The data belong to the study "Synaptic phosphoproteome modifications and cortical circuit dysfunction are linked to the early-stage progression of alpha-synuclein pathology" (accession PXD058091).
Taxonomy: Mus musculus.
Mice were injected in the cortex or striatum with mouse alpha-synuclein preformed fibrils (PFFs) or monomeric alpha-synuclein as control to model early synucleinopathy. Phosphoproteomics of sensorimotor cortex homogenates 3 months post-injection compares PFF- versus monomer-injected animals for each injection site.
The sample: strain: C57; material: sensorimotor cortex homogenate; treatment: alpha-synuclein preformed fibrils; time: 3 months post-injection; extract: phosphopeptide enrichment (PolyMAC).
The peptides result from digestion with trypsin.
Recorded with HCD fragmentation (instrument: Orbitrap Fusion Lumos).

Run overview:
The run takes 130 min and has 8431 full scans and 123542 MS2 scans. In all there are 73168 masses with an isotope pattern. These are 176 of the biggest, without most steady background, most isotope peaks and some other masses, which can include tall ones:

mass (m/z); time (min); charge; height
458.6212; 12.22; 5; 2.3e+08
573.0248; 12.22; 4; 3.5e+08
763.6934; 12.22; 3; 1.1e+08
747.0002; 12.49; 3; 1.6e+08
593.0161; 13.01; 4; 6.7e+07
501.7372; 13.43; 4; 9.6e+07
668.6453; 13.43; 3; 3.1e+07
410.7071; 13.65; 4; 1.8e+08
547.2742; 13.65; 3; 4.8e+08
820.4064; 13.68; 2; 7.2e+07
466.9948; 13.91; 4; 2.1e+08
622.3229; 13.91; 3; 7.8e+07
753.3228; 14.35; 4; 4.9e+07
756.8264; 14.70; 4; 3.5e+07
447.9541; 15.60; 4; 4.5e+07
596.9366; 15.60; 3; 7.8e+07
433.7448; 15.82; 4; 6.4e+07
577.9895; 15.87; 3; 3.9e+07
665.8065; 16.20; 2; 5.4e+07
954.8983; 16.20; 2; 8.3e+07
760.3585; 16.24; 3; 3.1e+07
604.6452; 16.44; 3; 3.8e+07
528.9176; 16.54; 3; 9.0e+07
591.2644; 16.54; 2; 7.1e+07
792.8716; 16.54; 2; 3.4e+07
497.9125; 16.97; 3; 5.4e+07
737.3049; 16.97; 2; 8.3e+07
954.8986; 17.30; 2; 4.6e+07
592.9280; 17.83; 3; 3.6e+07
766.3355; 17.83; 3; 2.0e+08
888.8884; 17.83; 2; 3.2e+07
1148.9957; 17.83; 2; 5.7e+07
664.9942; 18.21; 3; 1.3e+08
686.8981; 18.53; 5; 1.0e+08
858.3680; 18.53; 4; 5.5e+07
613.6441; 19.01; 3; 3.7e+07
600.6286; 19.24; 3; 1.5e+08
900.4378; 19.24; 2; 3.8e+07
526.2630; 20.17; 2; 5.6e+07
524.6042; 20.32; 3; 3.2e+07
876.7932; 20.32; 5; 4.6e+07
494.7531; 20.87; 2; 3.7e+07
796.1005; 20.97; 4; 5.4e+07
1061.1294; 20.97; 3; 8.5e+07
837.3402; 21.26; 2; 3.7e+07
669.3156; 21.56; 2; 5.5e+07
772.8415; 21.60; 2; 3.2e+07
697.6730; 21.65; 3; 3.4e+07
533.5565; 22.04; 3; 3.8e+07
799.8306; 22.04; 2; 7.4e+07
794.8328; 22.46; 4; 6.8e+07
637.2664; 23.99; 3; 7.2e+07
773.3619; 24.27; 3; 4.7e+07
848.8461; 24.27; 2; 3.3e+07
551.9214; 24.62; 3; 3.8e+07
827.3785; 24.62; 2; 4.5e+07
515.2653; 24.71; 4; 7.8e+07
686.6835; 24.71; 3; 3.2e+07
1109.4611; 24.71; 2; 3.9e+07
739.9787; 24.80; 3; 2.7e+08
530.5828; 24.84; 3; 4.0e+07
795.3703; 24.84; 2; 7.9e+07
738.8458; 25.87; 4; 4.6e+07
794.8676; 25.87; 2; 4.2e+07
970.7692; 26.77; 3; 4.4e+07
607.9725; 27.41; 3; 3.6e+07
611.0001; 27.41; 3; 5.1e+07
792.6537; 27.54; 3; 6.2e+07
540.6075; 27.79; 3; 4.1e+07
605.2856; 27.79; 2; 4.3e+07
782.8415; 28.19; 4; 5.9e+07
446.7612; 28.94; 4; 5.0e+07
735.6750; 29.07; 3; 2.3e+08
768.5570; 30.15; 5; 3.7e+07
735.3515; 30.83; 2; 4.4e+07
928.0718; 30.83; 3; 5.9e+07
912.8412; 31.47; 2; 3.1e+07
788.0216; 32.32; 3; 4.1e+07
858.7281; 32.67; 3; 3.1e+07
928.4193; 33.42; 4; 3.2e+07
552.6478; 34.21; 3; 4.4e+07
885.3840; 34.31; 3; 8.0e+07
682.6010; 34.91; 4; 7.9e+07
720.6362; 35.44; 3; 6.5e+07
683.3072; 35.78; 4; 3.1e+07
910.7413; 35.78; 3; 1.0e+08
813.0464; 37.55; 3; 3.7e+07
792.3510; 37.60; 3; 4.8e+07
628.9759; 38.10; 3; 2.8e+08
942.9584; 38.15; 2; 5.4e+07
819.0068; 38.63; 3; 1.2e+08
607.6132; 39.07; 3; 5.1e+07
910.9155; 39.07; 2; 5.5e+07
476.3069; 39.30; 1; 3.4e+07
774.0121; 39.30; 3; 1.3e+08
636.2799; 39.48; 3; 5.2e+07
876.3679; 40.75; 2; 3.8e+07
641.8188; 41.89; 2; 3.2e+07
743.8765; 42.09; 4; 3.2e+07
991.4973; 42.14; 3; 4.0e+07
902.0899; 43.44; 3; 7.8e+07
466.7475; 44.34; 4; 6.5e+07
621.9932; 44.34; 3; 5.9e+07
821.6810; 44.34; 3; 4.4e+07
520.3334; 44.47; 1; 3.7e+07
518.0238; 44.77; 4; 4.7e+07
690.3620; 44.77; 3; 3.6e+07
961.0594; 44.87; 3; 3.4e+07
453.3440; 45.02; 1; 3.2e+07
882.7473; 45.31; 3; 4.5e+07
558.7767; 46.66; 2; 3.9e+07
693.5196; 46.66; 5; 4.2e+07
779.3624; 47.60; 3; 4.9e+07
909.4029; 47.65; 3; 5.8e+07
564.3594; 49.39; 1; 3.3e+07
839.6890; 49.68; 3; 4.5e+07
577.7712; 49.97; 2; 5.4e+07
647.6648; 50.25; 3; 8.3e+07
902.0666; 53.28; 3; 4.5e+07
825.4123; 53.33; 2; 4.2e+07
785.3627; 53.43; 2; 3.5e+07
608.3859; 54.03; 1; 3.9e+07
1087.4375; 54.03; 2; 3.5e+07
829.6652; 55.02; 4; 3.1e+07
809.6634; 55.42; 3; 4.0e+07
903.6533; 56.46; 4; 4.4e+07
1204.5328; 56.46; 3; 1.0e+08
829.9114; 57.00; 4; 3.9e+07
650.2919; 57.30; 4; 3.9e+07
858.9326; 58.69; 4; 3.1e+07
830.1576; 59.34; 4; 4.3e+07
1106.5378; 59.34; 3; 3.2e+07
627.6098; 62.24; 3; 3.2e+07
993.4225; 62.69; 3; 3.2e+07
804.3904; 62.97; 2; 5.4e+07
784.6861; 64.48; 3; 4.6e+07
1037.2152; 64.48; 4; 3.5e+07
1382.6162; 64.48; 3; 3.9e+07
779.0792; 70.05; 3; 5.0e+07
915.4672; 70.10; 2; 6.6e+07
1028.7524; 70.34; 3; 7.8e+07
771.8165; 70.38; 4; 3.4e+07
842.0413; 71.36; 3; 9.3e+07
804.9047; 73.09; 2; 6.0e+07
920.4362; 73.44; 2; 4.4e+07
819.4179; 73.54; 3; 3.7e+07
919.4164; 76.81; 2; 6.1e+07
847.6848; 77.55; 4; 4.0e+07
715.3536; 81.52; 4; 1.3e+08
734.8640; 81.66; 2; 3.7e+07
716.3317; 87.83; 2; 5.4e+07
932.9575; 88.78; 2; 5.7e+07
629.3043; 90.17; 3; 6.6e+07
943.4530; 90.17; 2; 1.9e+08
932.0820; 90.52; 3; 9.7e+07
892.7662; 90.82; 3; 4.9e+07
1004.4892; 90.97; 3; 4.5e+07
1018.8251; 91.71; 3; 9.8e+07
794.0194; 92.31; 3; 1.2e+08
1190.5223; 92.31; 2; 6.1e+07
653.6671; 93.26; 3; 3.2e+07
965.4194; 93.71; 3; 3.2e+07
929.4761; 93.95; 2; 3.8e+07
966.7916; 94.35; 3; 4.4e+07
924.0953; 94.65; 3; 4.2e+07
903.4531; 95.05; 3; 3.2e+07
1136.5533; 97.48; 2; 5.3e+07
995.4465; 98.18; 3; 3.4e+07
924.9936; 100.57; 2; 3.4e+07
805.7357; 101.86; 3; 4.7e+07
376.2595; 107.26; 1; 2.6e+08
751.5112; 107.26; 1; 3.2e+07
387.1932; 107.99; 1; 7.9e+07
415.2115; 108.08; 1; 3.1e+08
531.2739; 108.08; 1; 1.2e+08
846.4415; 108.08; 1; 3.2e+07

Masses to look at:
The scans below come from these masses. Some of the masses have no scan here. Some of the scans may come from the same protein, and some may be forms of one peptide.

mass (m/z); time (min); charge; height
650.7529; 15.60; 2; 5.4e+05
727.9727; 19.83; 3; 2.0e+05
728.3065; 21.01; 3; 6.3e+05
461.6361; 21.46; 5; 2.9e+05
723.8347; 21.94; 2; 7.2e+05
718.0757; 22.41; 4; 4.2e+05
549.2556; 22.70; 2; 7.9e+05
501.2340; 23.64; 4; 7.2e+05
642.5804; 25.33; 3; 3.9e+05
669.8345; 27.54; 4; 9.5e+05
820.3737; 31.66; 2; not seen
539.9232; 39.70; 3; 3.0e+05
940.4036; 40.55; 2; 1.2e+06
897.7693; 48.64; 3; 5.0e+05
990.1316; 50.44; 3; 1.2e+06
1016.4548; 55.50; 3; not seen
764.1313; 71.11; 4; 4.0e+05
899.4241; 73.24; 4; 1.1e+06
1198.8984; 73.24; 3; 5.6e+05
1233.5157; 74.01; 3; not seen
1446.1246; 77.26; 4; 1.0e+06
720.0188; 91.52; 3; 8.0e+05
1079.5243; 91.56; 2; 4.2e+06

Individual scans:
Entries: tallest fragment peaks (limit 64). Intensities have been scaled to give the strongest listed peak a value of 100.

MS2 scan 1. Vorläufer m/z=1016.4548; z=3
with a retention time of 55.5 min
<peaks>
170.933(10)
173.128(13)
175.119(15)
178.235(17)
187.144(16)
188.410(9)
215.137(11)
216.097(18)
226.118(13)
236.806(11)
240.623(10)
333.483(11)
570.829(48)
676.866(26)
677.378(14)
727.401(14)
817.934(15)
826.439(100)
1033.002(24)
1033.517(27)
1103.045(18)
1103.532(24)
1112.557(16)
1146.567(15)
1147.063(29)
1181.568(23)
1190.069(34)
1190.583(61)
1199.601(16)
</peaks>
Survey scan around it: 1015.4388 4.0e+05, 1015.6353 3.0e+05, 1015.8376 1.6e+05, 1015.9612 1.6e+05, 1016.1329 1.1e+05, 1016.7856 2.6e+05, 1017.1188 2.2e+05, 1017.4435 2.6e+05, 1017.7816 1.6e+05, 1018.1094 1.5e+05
Explained peaks:
mz,ion
175.119,y1 +R
570.829,y10++
676.866,y12++ +PD
826.439,y15++ +PTT
216.097,b2 +TN
817.934,y15-NH3++
Match: TNS[Phospho]GISSASGGS[Phospho]TEPTTPDSERPAQALLR [very weak, 10%]; or TNSGIS[Phospho]SASGGS[Phospho]TEPTTPDSERPAQALLR [very weak, 10%]; or TNSGISS[Phospho]ASGGS[Phospho]TEPTTPDSERPAQALLR [very weak, 10%]; or TNSGISSAS[Phospho]GGS[Phospho]TEPTTPDSERPAQALLR [very weak, 10%]
The doubt is over which residue is modified.
Source protein: Ral GTPase-activating protein subunit beta (Ralgapb, Q8BQZ4), if the peptide is right

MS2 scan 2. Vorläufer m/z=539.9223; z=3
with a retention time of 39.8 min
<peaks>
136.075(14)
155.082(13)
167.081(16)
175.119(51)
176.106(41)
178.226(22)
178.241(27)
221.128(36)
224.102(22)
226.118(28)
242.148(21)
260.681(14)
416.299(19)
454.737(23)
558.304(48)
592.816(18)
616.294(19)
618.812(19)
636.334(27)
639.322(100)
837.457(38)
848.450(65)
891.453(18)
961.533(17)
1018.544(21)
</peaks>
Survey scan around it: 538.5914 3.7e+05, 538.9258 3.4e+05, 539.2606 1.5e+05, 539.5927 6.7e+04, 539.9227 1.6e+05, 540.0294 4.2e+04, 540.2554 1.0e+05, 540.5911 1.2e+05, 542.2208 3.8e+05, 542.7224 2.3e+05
Explained peaks:
mz,ion
175.119,y1 +R
416.299,y3 +LK
848.450,y7
961.533,y8 +L
1018.544,y9 +G
558.304,y10++ +P
592.816,y11-H3PO4++
636.334,y12-H3PO4++
221.128,a2
155.082,int. PG
Match: FTSS[Phospho]PGLSTEDLKR [strong, 95%]
Source protein: Isoform 3 of Peripheral plasma membrane protein CASK (Cask, O70589-3) (or a close relative)

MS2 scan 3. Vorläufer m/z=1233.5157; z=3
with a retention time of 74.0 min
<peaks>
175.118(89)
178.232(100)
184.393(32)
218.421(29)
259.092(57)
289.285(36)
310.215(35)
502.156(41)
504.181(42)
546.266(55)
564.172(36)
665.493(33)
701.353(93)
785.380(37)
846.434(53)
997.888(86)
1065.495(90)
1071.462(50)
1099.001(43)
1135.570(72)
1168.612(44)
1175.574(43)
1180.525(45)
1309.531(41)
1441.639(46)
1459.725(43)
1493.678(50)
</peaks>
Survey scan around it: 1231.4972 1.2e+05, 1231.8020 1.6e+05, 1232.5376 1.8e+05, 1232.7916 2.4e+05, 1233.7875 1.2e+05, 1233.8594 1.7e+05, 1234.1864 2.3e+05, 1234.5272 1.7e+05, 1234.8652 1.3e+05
Explained peaks:
mz,ion
175.118,y1 +R
546.266,y4 +QQD
1065.495,y8
1180.525,y9 +D
259.092,b2 +EE
1168.612,b10
1459.725,b12 +YQ
997.888,y16-H3PO4++
Match: EEIDKFGIHVYQFPEC[Carbamidomethyl]DS[Phospho]DEDEDFKQQDR [strong, 90%]
Source protein: Septin-5 (Septin5, Q9Z2Q6)

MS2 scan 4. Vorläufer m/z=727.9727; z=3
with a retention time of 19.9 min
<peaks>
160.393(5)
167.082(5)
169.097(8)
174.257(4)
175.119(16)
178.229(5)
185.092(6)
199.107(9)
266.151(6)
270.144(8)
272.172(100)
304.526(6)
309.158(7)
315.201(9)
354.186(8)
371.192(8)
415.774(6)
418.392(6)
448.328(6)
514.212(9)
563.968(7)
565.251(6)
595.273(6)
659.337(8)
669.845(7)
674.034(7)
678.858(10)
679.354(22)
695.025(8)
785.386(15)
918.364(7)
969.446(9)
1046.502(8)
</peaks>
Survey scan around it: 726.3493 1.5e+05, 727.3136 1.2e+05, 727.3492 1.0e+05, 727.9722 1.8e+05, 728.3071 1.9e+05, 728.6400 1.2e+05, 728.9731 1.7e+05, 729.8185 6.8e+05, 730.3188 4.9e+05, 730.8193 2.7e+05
Explained peaks:
mz,ion
175.119,y1 +R
272.172,y2 +P
785.386,y7
969.446,y9 +PS
918.364,b8
167.082,int. PS-H2O
185.092,int. PS
199.107,int. PT
270.144,int. PTA
514.212,int. PTAED
Match: MPTQSDEEKS[Phospho]PSPTAEDPR [weak, 60%]; or MPTQSDEEKSPS[Phospho]PTAEDPR [very weak, 20%]; or MPTQS[Phospho]DEEKSPSPTAEDPR [very weak, 5%]
The doubt is over which residue is modified.
Source protein: Metastasis-associated protein MTA3 (Mta3, Q924K8)

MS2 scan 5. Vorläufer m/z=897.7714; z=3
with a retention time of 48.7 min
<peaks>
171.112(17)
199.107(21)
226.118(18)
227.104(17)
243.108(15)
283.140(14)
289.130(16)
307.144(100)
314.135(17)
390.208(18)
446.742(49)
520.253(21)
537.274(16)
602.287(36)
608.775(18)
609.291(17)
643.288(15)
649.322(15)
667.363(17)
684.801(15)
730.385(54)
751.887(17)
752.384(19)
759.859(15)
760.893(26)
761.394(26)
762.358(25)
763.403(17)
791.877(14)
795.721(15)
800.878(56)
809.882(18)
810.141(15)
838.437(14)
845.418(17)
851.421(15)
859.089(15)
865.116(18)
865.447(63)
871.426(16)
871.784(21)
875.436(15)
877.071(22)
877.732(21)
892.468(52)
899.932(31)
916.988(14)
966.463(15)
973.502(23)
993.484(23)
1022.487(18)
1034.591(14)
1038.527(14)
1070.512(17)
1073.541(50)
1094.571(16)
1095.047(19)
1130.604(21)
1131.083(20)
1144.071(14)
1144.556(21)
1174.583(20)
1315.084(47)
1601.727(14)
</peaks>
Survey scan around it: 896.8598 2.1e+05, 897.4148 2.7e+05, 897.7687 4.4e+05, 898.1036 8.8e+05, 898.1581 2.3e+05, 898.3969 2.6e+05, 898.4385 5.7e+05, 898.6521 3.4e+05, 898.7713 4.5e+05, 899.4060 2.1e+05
Explained peaks:
mz,ion
307.144,y2 +C[Carbamidomethyl]K
520.253,y4 +NV
762.358,y6 +NQ
875.436,y7 +L
1073.541,y9 +PT
537.274,y9++
1174.583,y10 +T
851.421,y15++
283.140,b4
667.363,b7 +LDR
608.775,b11++
809.882,b15++
1022.487,b19++
289.130,y2-H2O
892.468,b9-H3PO4
446.742,b9-H3PO4++
643.288,b12-H2O++
1601.727,b15-NH3
760.893,b15-H3PO4++
800.878,b15-H2O++
899.932,b17-H2O++
973.502,b19-H3PO4++
1094.571,b21-H3PO4++
1144.071,b22-H3PO4++
865.116,prec-H3PO4+++
171.112,int. TP-CO
199.107,int. TP
226.118,int. GPA
227.104,int. PE
243.108,int. NQ
314.135,int. PES
761.394,b15-H3PO4++ isotope
Match: GGPALDRRS[Phospho]PESTLTPTLNQNVC[Carbamidomethyl]K [very strong, 99%]
Source protein: Ras association domain-containing protein 5 (Rassf5, Q5EBH1)

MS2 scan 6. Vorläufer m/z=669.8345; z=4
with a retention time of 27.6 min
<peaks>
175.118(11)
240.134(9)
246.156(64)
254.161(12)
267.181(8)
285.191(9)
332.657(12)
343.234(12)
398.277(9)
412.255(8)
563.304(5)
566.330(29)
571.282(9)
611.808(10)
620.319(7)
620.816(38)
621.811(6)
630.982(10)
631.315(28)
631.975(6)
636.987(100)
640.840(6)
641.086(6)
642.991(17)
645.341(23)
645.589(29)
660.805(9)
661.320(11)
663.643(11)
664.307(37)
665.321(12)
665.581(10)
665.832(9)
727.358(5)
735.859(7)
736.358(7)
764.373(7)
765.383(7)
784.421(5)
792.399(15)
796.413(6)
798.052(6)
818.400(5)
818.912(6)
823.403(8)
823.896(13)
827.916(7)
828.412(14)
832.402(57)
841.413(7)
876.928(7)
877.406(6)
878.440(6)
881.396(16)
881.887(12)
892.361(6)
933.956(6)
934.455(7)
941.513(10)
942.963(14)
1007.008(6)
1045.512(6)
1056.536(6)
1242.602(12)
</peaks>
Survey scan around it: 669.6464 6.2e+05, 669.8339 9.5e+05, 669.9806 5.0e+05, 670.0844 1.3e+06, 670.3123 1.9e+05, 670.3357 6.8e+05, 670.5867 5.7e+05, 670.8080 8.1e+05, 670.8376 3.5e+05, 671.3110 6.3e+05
Explained peaks: -
Match: unassigned

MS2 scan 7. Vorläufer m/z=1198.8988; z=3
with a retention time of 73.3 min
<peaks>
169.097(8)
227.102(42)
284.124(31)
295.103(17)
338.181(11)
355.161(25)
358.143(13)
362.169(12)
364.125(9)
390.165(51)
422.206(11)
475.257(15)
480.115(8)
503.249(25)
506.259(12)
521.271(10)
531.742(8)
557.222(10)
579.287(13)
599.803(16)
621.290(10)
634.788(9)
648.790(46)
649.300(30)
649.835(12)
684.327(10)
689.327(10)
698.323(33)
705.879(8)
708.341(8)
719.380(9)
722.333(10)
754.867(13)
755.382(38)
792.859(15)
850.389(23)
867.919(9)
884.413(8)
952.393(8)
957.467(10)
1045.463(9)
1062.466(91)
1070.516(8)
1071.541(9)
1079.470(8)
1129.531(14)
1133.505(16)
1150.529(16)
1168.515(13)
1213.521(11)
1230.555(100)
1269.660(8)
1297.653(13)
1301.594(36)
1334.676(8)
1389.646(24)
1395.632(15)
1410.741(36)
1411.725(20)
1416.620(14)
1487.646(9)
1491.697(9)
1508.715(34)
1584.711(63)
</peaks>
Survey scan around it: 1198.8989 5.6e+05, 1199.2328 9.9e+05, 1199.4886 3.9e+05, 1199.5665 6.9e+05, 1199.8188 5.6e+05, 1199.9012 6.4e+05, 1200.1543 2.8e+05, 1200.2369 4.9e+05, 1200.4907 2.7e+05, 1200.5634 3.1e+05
Explained peaks:
mz,ion
506.259,y5
621.290,y6 +D
722.333,y7 +T
850.389,y8 +Q
1062.466,y10 +PD
531.742,y10++
1133.505,y11 +A
1230.555,y12 +P
1301.594,y13 +A
1416.620,y14 +D
1487.646,y15 +A
1584.711,y16 +P
792.859,y16++
338.181,b3 +SLH
1168.515,b11
648.790,b12++ +Q
1395.632,b13 +V
698.323,b13++
1508.715,b14 +L
754.867,b14++
867.919,b16++ +PE
1213.521,y12-NH3
579.287,b6-H3PO4
599.803,b12-H3PO4++
1297.653,b13-H3PO4
689.327,b13-H2O++
1410.741,b14-H3PO4
1491.697,b14-NH3
705.879,b14-H3PO4++
169.097,int. PA
227.102,int. PE
284.124,int. PAD
355.161,int. PADA
390.165,int. PEY
503.249,int. LPEY
557.222,int. PDQTD
Match: SLHTAS[Phospho]PSHGIQVLPEYLPADAPAPDQTDSSGQK [moderate, 75%]; or SLHT[Phospho]ASPSHGIQVLPEYLPADAPAPDQTDSSGQK [very weak, 15%]; or S[Phospho]LHTASPSHGIQVLPEYLPADAPAPDQTDSSGQK [very weak, 5%]
The doubt is over which residue is modified.
Source protein: Membrane-associated guanylate kinase, WW and PDZ domain-containing protein 1 (Magi1, Q6RHR9)

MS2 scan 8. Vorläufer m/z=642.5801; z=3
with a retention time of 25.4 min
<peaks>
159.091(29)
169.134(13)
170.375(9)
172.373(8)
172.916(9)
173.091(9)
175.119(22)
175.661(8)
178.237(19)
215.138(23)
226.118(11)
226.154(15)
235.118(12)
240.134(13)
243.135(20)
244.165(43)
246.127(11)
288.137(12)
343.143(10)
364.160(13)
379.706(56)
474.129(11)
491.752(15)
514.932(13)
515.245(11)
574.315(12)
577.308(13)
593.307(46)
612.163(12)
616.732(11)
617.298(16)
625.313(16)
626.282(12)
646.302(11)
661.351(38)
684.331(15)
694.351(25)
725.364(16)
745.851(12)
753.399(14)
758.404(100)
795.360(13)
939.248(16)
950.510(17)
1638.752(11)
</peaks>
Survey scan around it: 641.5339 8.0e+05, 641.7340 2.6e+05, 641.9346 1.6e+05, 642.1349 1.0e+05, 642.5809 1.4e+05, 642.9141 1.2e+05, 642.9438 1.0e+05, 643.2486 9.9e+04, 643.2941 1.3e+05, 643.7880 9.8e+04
Explained peaks:
mz,ion
244.165,y2 +PK
574.315,y5 +TTQ
661.351,y6 +S
758.404,y7 +P
379.706,y7++
226.154,y2-H2O
515.245,int. PSTTQ
Match: T[Phospho]QSSS[Phospho]C[Carbamidomethyl]EDLPSTTQPK [very weak, 25%]; or T[Phospho]QSS[Phospho]SC[Carbamidomethyl]EDLPSTTQPK [very weak, 25%]; or T[Phospho]QS[Phospho]SSC[Carbamidomethyl]EDLPSTTQPK [very weak, 20%]; or TQS[Phospho]S[Phospho]SC[Carbamidomethyl]EDLPSTTQPK [very weak, 10%]
The doubt is over which residue is modified.
Source protein: Isoform 3 of Peripheral plasma membrane protein CASK (Cask, O70589-3), if the peptide is right

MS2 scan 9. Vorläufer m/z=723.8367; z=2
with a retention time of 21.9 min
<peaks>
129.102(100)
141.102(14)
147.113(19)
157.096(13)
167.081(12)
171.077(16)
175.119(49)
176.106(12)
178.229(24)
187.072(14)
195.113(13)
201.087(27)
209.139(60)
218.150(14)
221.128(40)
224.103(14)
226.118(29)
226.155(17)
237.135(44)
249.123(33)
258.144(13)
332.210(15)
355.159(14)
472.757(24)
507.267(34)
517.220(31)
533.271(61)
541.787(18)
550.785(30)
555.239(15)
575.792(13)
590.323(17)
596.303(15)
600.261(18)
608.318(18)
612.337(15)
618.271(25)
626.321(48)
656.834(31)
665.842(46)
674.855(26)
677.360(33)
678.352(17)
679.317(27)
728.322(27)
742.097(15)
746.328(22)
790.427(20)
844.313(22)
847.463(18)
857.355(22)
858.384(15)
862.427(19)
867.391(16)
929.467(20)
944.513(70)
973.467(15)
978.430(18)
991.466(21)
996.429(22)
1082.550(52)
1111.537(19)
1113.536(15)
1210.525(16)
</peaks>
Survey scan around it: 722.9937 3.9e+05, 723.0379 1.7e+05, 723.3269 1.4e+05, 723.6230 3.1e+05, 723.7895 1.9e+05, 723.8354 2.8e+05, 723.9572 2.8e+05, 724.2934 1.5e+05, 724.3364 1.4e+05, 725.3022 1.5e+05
Explained peaks:
mz,ion
175.119,y1 +R
590.323,y5
677.360,y6 +S
847.463,y8 +GL
944.513,y9 +P
472.757,y9++
249.123,b2 +FT
507.267,y10-H3PO4++
550.785,y11-H3PO4++
221.128,a2
674.855,prec-H3PO4++
258.144,int. GLS
Match: FTSS[Phospho]PGLSTEGKR [strong, 95%]
Source protein: a variant or close relative of Isoform 3 of Peripheral plasma membrane protein CASK (Cask, O70589-3)

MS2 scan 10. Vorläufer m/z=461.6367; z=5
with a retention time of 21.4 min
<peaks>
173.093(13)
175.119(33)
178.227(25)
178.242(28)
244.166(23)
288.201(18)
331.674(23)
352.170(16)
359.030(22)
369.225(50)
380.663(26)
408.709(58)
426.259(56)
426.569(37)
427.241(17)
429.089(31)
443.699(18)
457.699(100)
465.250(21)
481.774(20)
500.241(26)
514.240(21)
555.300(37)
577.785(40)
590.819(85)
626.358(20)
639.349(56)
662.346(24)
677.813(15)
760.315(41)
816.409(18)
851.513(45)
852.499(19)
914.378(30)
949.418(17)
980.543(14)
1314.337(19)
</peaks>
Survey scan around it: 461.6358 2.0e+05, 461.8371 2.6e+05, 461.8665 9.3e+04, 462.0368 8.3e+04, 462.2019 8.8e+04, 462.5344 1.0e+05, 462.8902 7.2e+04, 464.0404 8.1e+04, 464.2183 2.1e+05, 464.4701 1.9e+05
Explained peaks:
mz,ion
175.119,y1 +R
369.225,y3 +PP
626.358,y5 +EK
851.513,y7 +PK
426.259,y7++
980.543,y8 +E
555.300,y9++ +E
590.819,y10++ +A
639.349,y11++ +P
426.569,y11+++
760.315,b6
380.663,b6++
914.378,b8 +PG
457.699,b8++
514.240,b9++ +L
481.774,y8-H2O++
662.346,b6-H3PO4
331.674,b6-H3PO4++
816.409,b8-H3PO4
408.709,b8-H3PO4++
465.250,b9-H3PO4++
Match: IHRAS[Phospho]DPGLPAEEPKEKPPR [very strong, 99%]
Source protein: Multifunctional protein CAD (Cad, B2RQC6)

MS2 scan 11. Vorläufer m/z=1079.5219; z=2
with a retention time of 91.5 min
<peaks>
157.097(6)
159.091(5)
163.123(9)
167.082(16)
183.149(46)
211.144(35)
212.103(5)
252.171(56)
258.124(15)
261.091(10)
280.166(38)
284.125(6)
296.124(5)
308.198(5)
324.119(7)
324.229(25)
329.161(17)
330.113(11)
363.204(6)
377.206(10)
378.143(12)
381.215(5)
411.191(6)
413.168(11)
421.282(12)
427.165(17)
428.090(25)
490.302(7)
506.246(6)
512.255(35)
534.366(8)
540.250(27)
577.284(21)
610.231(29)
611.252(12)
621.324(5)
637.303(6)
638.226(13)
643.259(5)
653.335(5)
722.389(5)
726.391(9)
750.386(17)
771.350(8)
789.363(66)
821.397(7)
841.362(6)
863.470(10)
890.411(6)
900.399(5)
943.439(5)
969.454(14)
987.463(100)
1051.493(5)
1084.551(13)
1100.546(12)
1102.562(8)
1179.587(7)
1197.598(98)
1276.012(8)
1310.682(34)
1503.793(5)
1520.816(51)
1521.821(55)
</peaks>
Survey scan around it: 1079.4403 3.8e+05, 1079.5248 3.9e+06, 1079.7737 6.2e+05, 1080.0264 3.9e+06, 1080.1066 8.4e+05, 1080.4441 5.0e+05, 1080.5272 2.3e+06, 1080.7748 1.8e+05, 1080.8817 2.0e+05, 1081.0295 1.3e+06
Explained peaks:
mz,ion
377.206,y3 +TEK
506.246,y4 +E
577.284,y5 +A
789.363,y7 +PD
890.411,y8 +T
987.463,y9 +P
1100.546,y10 +L
1197.598,y11 +P
1310.682,y12 +L
1520.816,y14 +PI
261.091,b2 +ME
428.090,b3 +S[Phospho]
638.226,b5 +PI
771.350,y7-H2O
969.454,y9-H2O
1179.587,y11-H2O
1503.793,y14-NH3
330.113,b3-H3PO4
427.165,b4-H3PO4
540.250,b5-H3PO4
637.303,b6-H3PO4
750.386,b7-H3PO4
863.470,b8-H3PO4
943.439,b8-H2O
610.231,a5
183.149,int. PI-CO
211.144,int. PI
284.125,int. PDA
308.198,int. PIP
324.229,int. IPI
378.143,int. S[Phospho]PI
411.191,int. PTPD
413.168,int. PDAE
421.282,int. PIPI
534.366,int. PIPIL
621.324,int. PLPTPD
643.259,int. PDAETE
1521.821,y14 isotope
Match: MES[Phospho]PIPILPLPTPDAETEK [very strong, 99%]
Source protein: Septin-5 (Septin5, Q9Z2Q6)

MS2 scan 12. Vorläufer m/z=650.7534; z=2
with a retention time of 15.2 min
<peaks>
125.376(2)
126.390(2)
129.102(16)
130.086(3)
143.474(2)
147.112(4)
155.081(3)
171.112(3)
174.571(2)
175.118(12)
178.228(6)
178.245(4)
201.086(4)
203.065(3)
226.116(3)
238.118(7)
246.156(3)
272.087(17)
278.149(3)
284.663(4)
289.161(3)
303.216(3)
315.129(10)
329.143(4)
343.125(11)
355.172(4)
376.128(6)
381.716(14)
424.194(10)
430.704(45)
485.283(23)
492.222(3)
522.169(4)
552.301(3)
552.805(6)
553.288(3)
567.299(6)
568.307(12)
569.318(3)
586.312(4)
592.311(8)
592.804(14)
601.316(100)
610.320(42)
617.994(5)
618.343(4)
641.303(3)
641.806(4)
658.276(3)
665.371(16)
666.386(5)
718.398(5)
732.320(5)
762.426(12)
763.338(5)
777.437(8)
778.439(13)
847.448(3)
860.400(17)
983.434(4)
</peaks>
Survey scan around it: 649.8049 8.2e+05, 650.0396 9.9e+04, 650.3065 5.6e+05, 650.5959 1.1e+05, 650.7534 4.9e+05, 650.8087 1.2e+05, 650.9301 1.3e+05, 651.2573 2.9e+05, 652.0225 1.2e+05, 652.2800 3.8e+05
Explained peaks:
mz,ion
175.118,y1 +R
289.161,y2 +N
485.283,y4 +PV
763.338,y6 +PT[Phospho]
860.400,y7 +P
430.704,y7++
203.065,b2 +SD
284.663,y5-H3PO4++
665.371,y6-H3PO4
762.426,y7-H3PO4
381.716,y7-H3PO4++
272.087,b3-H3PO4
343.125,b4-H3PO4
376.128,int. PPT[Phospho]
Match: SDS[Phospho]APPT[Phospho]PVNR [strong, 95%]
Source protein: Ral GTPase-activating protein subunit beta (Ralgapb, Q8BQZ4)

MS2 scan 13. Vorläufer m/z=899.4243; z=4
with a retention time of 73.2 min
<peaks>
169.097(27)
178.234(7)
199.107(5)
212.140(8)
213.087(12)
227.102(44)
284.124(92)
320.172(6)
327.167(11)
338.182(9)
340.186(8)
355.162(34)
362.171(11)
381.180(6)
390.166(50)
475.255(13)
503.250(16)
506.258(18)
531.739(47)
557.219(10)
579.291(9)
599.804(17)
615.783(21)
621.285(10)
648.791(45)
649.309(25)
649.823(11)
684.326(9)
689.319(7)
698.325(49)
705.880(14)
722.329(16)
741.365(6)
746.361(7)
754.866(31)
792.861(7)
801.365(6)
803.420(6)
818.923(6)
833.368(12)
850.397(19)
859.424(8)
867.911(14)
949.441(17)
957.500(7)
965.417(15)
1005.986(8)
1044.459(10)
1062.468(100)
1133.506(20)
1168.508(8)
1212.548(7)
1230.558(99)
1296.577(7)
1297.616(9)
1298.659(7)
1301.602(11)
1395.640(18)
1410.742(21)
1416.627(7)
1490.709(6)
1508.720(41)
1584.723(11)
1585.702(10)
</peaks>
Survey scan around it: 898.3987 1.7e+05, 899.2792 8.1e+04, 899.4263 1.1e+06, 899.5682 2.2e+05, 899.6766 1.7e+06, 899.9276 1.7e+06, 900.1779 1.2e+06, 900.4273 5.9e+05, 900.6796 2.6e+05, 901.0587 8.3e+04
Explained peaks:
mz,ion
506.258,y5
621.285,y6 +D
722.329,y7 +T
850.397,y8 +Q
965.417,y9 +D
1062.468,y10 +P
531.739,y10++
1133.506,y11 +A
1230.558,y12 +P
615.783,y12++
1301.602,y13 +A
1416.627,y14 +D
1584.723,y16 +PA
792.861,y16++
338.182,b3 +SLH
1168.508,b11
1296.577,b12 +Q
648.791,b12++
1395.640,b13 +V
698.325,b13++
1508.720,b14 +L
754.866,b14++
867.911,b16++ +PE
949.441,b17++ +Y
1005.986,b18++ +L
833.368,y8-NH3
1044.459,y10-H2O
1212.548,y12-H2O
320.172,b3-H2O
579.291,b6-H3PO4
599.804,b12-H3PO4++
689.319,b13-H2O++
1410.742,b14-H3PO4
1490.709,b14-H2O
705.880,b14-H3PO4++
746.361,b14-NH3++
818.923,b16-H3PO4++
169.097,int. PA
199.107,int. PE-CO
213.087,int. PD
227.102,int. PE
284.124,int. PAD
340.186,int. LPE
355.162,int. PADA
381.180,int. PAPD
390.166,int. PEY
503.250,int. LPEY
557.219,int. PDQTD
Match: SLHTAS[Phospho]PSHGIQVLPEYLPADAPAPDQTDSSGQK [moderate, 80%]; or SLHT[Phospho]ASPSHGIQVLPEYLPADAPAPDQTDSSGQK [very weak, 15%]
The doubt is over which residue is modified.
Source protein: Membrane-associated guanylate kinase, WW and PDZ domain-containing protein 1 (Magi1, Q6RHR9)

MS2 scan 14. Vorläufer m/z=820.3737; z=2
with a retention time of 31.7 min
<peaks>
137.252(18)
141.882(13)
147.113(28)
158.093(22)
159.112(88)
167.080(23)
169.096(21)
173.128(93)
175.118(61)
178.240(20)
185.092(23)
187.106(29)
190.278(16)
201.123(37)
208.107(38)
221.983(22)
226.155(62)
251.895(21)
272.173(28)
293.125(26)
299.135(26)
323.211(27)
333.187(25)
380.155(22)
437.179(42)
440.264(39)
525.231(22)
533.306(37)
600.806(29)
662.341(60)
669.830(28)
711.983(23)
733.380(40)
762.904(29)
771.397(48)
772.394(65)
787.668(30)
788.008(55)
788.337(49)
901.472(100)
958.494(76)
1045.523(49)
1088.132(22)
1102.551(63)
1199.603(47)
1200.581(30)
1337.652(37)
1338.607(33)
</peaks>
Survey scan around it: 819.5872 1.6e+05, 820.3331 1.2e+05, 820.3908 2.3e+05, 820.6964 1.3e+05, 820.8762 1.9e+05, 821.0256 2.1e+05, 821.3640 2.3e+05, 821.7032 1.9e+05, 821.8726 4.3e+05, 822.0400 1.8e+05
Explained peaks:
mz,ion
175.118,y1 +R
333.187,y3 +GT
533.306,y5 +SL
662.341,y6 +E
733.380,y7 +A
901.472,y9 +PA
958.494,y10 +G
1045.523,y11 +S
1102.551,y12 +G
1199.603,y13 +P
187.106,b2 +SV
158.093,y1-NH3
169.096,b2-H2O
159.112,a2
299.135,int. PGSG
Match: SVSS[Phospho]PGSGPAAESLGTR [moderate, 65%]; or SVS[Phospho]SPGSGPAAESLGTR [very weak, 25%]; or S[Phospho]VSSPGSGPAAESLGTR [very weak, 5%]
The doubt is over which residue is modified.
Source protein: Tripartite motif-containing protein 66 (Trim66, Q924W6)

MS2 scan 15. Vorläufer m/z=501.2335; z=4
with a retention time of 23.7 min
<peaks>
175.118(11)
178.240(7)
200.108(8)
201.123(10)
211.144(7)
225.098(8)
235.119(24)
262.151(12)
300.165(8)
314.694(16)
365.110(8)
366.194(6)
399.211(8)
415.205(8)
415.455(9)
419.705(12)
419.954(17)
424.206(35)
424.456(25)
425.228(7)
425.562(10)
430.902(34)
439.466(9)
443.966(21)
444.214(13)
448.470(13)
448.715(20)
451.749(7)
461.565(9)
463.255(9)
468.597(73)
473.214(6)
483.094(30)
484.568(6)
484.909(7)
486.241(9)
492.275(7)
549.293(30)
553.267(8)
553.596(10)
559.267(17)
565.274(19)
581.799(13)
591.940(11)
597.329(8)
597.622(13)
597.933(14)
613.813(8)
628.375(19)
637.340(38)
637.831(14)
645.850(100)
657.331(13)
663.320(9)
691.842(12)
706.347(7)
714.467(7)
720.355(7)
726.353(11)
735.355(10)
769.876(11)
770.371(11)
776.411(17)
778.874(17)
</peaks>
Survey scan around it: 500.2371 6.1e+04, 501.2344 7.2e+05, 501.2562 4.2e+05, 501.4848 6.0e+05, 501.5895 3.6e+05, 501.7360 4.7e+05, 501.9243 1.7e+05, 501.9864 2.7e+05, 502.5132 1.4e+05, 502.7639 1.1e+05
Explained peaks:
mz,ion
175.118,y1 +R
262.151,y2 +S
399.211,y3 +H
200.108,y3++
486.241,y4 +S
300.165,y5++ +L
492.275,y8++ +IRD
549.293,y9++ +N
613.813,y10++ +E
657.331,y11++ +S
597.933,y15+++
211.144,b2 +IP
691.842,y12-H3PO4++
735.355,y13-H3PO4++
778.874,y14-H3PO4++
Match: IPHSSS[Phospho]SENIRDLSHSR [moderate, 80%]; or IPHSS[Phospho]SSENIRDLSHSR [very weak, 10%]; or IPHSSSS[Phospho]ENIRDLSHSR [very weak, 5%]
The doubt is over which residue is modified.
Source protein: Protein phosphatase Slingshot homolog 2 (Ssh2, Q5SW75)

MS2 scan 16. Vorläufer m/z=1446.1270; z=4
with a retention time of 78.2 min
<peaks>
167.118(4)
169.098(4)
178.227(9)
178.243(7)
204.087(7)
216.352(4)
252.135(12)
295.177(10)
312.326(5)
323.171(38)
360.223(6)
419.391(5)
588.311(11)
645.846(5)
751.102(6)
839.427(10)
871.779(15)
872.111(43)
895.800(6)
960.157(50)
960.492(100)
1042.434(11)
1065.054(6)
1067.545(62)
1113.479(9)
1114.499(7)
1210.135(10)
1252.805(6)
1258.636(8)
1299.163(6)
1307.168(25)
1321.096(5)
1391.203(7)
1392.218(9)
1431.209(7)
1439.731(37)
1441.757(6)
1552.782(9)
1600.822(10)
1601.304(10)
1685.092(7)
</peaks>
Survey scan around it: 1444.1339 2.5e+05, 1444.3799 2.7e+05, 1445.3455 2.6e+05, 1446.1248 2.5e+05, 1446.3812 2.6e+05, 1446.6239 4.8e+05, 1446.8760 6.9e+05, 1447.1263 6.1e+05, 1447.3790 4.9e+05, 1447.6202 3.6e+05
Explained peaks: -
Match: none found

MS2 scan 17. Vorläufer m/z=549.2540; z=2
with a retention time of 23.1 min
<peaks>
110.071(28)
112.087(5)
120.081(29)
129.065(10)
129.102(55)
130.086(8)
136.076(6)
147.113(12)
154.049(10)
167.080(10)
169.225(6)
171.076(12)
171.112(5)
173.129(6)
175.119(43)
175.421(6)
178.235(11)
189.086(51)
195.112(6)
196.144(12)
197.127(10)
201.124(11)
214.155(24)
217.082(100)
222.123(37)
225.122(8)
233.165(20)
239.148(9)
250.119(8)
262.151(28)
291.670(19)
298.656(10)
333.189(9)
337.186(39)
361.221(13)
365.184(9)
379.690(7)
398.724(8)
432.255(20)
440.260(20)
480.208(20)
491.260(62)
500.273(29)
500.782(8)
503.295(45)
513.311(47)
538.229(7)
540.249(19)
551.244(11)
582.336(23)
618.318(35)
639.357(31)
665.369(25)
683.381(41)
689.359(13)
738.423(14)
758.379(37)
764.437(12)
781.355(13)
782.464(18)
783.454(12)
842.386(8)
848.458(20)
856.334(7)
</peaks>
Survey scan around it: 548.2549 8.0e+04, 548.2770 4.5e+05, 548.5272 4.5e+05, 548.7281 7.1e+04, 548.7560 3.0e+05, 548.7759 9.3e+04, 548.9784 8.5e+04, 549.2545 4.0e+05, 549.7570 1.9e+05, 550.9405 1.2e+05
Explained peaks:
mz,ion
175.119,y1 +R
262.151,y2 +S
361.221,y3 +V
432.255,y4 +A
503.295,y5 +A
618.318,y6 +D
689.359,y7 +A
758.379,y8-H3PO4
379.690,y8-H3PO4++
225.122,b2-NH3
214.155,a2
500.273,prec-H3PO4++
540.249,prec-H2O++
112.087,R-NH3 immonium
Match: QLS[Phospho]ADAAVSR [very strong, 99%]
Source protein: Protein phosphatase 1 regulatory subunit 29 (Elfn2, Q68FM6)

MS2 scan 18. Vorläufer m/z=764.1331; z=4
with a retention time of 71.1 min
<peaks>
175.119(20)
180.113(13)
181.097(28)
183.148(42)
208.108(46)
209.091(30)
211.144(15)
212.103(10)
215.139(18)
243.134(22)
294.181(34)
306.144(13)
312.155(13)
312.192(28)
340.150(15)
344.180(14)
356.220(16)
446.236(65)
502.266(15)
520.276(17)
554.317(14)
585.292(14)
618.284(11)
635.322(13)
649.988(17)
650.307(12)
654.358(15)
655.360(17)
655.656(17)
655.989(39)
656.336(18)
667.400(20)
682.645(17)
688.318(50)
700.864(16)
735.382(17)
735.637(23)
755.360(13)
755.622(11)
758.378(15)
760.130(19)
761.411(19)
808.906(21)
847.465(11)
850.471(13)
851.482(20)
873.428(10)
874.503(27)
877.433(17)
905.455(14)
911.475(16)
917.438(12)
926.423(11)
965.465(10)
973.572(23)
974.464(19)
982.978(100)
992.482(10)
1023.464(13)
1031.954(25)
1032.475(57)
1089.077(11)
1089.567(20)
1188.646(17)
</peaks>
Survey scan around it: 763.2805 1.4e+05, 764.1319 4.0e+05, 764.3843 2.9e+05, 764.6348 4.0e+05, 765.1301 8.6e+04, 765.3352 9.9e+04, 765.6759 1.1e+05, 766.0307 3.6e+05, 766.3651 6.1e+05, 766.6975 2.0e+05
Explained peaks:
mz,ion
175.119,y1 +R
446.236,y4 +PSS
926.423,y16++
1031.954,y18++ +PN
688.318,y18+++
873.428,y23+++
992.482,y8-H2O
700.864,y13-H3PO4++
758.378,y14-H3PO4++
808.906,y15-H3PO4++
877.433,y16-H3PO4++
982.978,y18-H3PO4++
1023.464,y18-NH3++
208.108,b2-H2O
209.091,b2-NH3
306.144,b3-NH3
520.276,b5-NH3
761.411,b7-H2O
874.503,b8-H2O
973.572,b9-H2O
183.148,int. PL-CO
211.144,int. PL
212.103,int. PN
215.139,int. LT
243.134,int. LE
294.181,int. PLT-H2O
312.192,int. PLT
344.180,int. TLE
356.220,int. LEL
554.317,int. PLTLE
667.400,int. PLTLEL
Match: QPPLTLELVPNHTDSLNSSQRLS[Phospho]PSSR [weak, 50%]; or QPPLTLELVPNHTDS[Phospho]LNSSQRLSPSSR [very weak, 25%]; or QPPLTLELVPNHTDSLNS[Phospho]SQRLSPSSR [very weak, 10%]; or QPPLTLELVPNHTDSLNSS[Phospho]QRLSPSSR [very weak, 5%]
The doubt is over which residue is modified.
Source protein: Ral GTPase-activating protein subunit beta (Ralgapb, Q8BQZ4)

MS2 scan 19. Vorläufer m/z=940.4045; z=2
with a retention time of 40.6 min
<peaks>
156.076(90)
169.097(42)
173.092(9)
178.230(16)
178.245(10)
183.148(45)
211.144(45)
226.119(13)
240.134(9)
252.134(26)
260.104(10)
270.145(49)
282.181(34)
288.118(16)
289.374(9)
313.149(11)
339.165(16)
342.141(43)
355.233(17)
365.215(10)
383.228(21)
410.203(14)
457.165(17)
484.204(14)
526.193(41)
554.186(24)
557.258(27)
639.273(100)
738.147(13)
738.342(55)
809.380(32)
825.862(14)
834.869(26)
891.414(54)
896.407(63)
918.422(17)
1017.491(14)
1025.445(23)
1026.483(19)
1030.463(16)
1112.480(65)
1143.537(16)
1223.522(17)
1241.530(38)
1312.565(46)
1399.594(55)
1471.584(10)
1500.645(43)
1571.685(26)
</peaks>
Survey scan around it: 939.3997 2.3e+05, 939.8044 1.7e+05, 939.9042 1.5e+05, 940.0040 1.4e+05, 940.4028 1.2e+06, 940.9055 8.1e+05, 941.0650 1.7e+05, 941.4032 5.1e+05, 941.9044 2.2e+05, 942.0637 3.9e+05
Explained peaks:
mz,ion
156.076,y1 +H
342.141,y3 +GE
457.165,y4 +D
211.144,b2 +LP
282.181,b3 +A
383.228,b4 +T
526.193,y5-H3PO4
639.273,y6-H3PO4
738.342,y7-H3PO4
809.380,y8-H3PO4
896.407,y9-H3PO4
1025.445,y10-H3PO4
1112.480,y11-H3PO4
1241.530,y12-H3PO4
1312.565,y13-H3PO4
1399.594,y14-H3PO4
1500.645,y15-H3PO4
1571.685,y16-H3PO4
834.869,y17-H3PO4++
365.215,b4-H2O
183.148,a2
355.233,a4
891.414,prec-H3PO4++
169.097,int. PA
173.092,int. AT
252.134,int. PAT-H2O
270.145,int. PAT
288.118,int. SAE
557.258,int. PATSAE
Match: LPATSAESESAVIS[Phospho]DGEH [very strong, 99%]
Source protein: Hydroxymethylglutaryl-coenzyme A synthase C-terminal domain-containing protein (Hmgcs1, Q3UJQ2)

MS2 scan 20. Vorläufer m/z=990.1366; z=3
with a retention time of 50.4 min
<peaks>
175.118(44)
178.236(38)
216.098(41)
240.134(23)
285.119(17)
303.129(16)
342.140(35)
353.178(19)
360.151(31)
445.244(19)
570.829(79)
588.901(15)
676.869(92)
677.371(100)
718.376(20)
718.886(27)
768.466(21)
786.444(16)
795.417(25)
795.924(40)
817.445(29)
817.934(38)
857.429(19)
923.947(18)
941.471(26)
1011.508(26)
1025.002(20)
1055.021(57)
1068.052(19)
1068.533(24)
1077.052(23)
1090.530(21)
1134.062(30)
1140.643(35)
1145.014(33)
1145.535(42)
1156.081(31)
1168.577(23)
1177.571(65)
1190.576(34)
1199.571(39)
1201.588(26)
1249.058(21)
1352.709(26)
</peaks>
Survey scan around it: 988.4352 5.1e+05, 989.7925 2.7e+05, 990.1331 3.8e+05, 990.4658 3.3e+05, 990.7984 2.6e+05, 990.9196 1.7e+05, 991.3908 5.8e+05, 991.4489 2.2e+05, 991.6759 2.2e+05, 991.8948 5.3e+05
Explained peaks:
mz,ion
175.118,y1 +R
768.466,y7
1140.643,y10 +SER
570.829,y10++
1352.709,y12 +PD
676.869,y12++
1025.002,y18++
216.098,b2 +TN
303.129,b3 +S
360.151,b4 +G
718.376,y13-H3PO4++
817.445,y15-H3PO4++
857.429,y15-H2O++
285.119,b3-H2O
342.140,b4-H2O
677.371,y12++ isotope
Match: TNSGISSASGGSTEPTT[Phospho]PDSERPAQALLR at M+1 [weak, 60%]; or TNSGISSAS[Phospho]GGSTEPTTPDSERPAQALLR at M+1 [very weak, 10%]; or TNSGISS[Phospho]ASGGSTEPTTPDSERPAQALLR at M+1 [very weak, 5%]; or TNSGISSASGGSTEPT[Phospho]TPDSERPAQALLR at M+1 [very weak, 5%]
The doubt is over which residue is modified.
Source protein: Ral GTPase-activating protein subunit beta (Ralgapb, Q8BQZ4), if the peptide is right

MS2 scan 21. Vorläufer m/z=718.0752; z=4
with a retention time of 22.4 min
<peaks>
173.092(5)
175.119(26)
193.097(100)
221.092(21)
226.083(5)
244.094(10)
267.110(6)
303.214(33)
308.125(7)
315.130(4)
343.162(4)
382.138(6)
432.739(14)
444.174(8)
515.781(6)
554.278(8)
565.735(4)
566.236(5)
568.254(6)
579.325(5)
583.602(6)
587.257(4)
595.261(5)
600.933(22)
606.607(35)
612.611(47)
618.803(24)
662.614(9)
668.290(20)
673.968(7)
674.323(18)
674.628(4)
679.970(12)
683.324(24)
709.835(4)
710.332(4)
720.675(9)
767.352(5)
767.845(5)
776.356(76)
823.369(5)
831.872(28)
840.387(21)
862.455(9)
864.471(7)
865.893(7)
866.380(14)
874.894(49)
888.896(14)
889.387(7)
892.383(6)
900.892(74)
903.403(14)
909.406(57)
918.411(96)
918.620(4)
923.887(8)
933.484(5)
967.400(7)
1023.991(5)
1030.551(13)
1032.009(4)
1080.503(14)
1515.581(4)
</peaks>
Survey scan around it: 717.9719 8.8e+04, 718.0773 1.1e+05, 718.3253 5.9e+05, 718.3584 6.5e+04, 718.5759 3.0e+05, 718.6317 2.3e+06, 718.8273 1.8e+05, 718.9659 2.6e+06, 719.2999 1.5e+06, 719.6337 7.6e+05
Explained peaks:
mz,ion
175.119,y1 +R
303.214,y2 +K
862.455,y7
1030.551,y9 +PA
515.781,y9++
1032.009,y19++
776.356,y21+++ +PS[Phospho]
315.130,b3 +AEN
444.174,b4 +E
173.092,a2
Match: AENEVPS[Phospho]PASSHHSSNQPASLTEEKR [moderate, 70%]; or AENEVPSPAS[Phospho]SHHSSNQPASLTEEKR [very weak, 5%]; or AENEVPSPASS[Phospho]HHSSNQPASLTEEKR [very weak, 5%]; or AENEVPSPASSHHS[Phospho]SNQPASLTEEKR [very weak, 5%]
The doubt is over which residue is modified.
Source protein: Membrane-associated guanylate kinase, WW and PDZ domain-containing protein 1 (Magi1, Q6RHR9)

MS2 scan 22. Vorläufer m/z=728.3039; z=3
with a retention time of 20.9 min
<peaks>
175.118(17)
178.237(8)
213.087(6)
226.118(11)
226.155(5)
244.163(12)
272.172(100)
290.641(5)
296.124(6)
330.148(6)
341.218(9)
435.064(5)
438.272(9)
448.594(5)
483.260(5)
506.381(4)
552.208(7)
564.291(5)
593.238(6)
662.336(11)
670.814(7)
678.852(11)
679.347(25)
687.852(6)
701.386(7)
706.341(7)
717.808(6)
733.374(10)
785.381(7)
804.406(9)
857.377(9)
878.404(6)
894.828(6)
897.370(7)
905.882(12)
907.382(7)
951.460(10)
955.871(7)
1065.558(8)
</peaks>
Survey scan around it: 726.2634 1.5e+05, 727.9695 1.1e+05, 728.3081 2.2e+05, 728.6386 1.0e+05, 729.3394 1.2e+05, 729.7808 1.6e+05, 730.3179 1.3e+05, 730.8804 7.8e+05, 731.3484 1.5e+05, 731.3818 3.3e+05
Explained peaks:
mz,ion
175.118,y1 +R
272.172,y2 +P
785.381,y7
330.148,b3 +MPT
955.871,b17++
951.460,y9-H3PO4
Match: MPTQSDEEKSPS[Phospho]PTAEDPR at M+1 [weak, 45%]; or MPTQSDEEKS[Phospho]PSPTAEDPR at M+1 [very weak, 15%]
The doubt is over which residue is modified.
Source protein: Metastasis-associated protein MTA3 (Mta3, Q924K8), if the peptide is right

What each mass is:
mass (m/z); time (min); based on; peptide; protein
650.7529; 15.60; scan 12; SDS[Phospho]APPT[Phospho]PVNR; Ralgapb
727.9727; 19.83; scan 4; MPTQSDEEKS[Phospho]PSPTAEDPR (site uncertain); Mta3
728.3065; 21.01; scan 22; MPTQSDEEKSPS[Phospho]PTAEDPR at M+1 (only a guess); Mta3, if the peptide is right
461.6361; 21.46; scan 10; IHRAS[Phospho]DPGLPAEEPKEKPPR; Cad
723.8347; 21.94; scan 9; FTSS[Phospho]PGLSTEGKR; a variant or close relative of Cask
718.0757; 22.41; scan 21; AENEVPS[Phospho]PASSHHSSNQPASLTEEKR (site uncertain); Magi1
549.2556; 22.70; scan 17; QLS[Phospho]ADAAVSR; Elfn2
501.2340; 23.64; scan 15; IPHSSS[Phospho]SENIRDLSHSR (site uncertain); Ssh2
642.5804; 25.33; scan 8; T[Phospho]QSSS[Phospho]C[Carbamidomethyl]EDLPSTTQPK (only a guess); Cask, if the peptide is right
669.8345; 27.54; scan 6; unknown; -
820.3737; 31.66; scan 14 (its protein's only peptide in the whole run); SVSS[Phospho]PGSGPAAESLGTR (site uncertain); Trim66 (rests on one peptide)
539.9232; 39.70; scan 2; FTSS[Phospho]PGLSTEDLKR; Cask (or a close relative)
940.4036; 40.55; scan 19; LPATSAESESAVIS[Phospho]DGEH; Hmgcs1
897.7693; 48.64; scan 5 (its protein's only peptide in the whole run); GGPALDRRS[Phospho]PESTLTPTLNQNVC[Carbamidomethyl]K; Rassf5 (rests on one peptide)
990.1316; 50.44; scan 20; TNSGISSASGGSTEPTT[Phospho]PDSERPAQALLR at M+1 (uncertain); Ralgapb, if the peptide is right
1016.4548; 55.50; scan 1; TNS[Phospho]GISSASGGS[Phospho]TEPTTPDSERPAQALLR (only a guess); Ralgapb, if the peptide is right
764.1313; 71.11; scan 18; QPPLTLELVPNHTDSLNSSQRLS[Phospho]PSSR (site uncertain); Ralgapb
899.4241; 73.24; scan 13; SLHTAS[Phospho]PSHGIQVLPEYLPADAPAPDQTDSSGQK (site uncertain); Magi1
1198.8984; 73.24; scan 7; SLHTAS[Phospho]PSHGIQVLPEYLPADAPAPDQTDSSGQK (site uncertain); Magi1
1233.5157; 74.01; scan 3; EEIDKFGIHVYQFPEC[Carbamidomethyl]DS[Phospho]DEDEDFKQQDR; Septin5
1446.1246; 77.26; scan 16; unknown; -
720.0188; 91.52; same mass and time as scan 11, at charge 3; MES[Phospho]PIPILPLPTPDAETEK; Septin5
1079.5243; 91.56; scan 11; MES[Phospho]PIPILPLPTPDAETEK; Septin5

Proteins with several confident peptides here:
- Scans 2 and 9: 2 peptides of Isoform 3 of Peripheral plasma membrane protein CASK (Cask, O70589-3) or of its close relatives. Scan 8 may belong here too.
- Scans 3 and 11: 2 peptides of Septin-5 (Septin5, Q9Z2Q6). These scans cover residues 208-236 and 325-343 of its 369 residues.
- Scans 7, 13 and 21: 2 peptides of Membrane-associated guanylate kinase, WW and PDZ domain-containing protein 1 (Magi1, Q6RHR9). These scans cover residues 746-779 and 924-949 of its 1471 residues.
- Scans 12 and 18: 2 peptides of Ral GTPase-activating protein subunit beta (Ralgapb, Q8BQZ4). These scans cover residues 357-367 and 1288-1314 of its 1484 residues. Scans 1 and 20 may belong here too.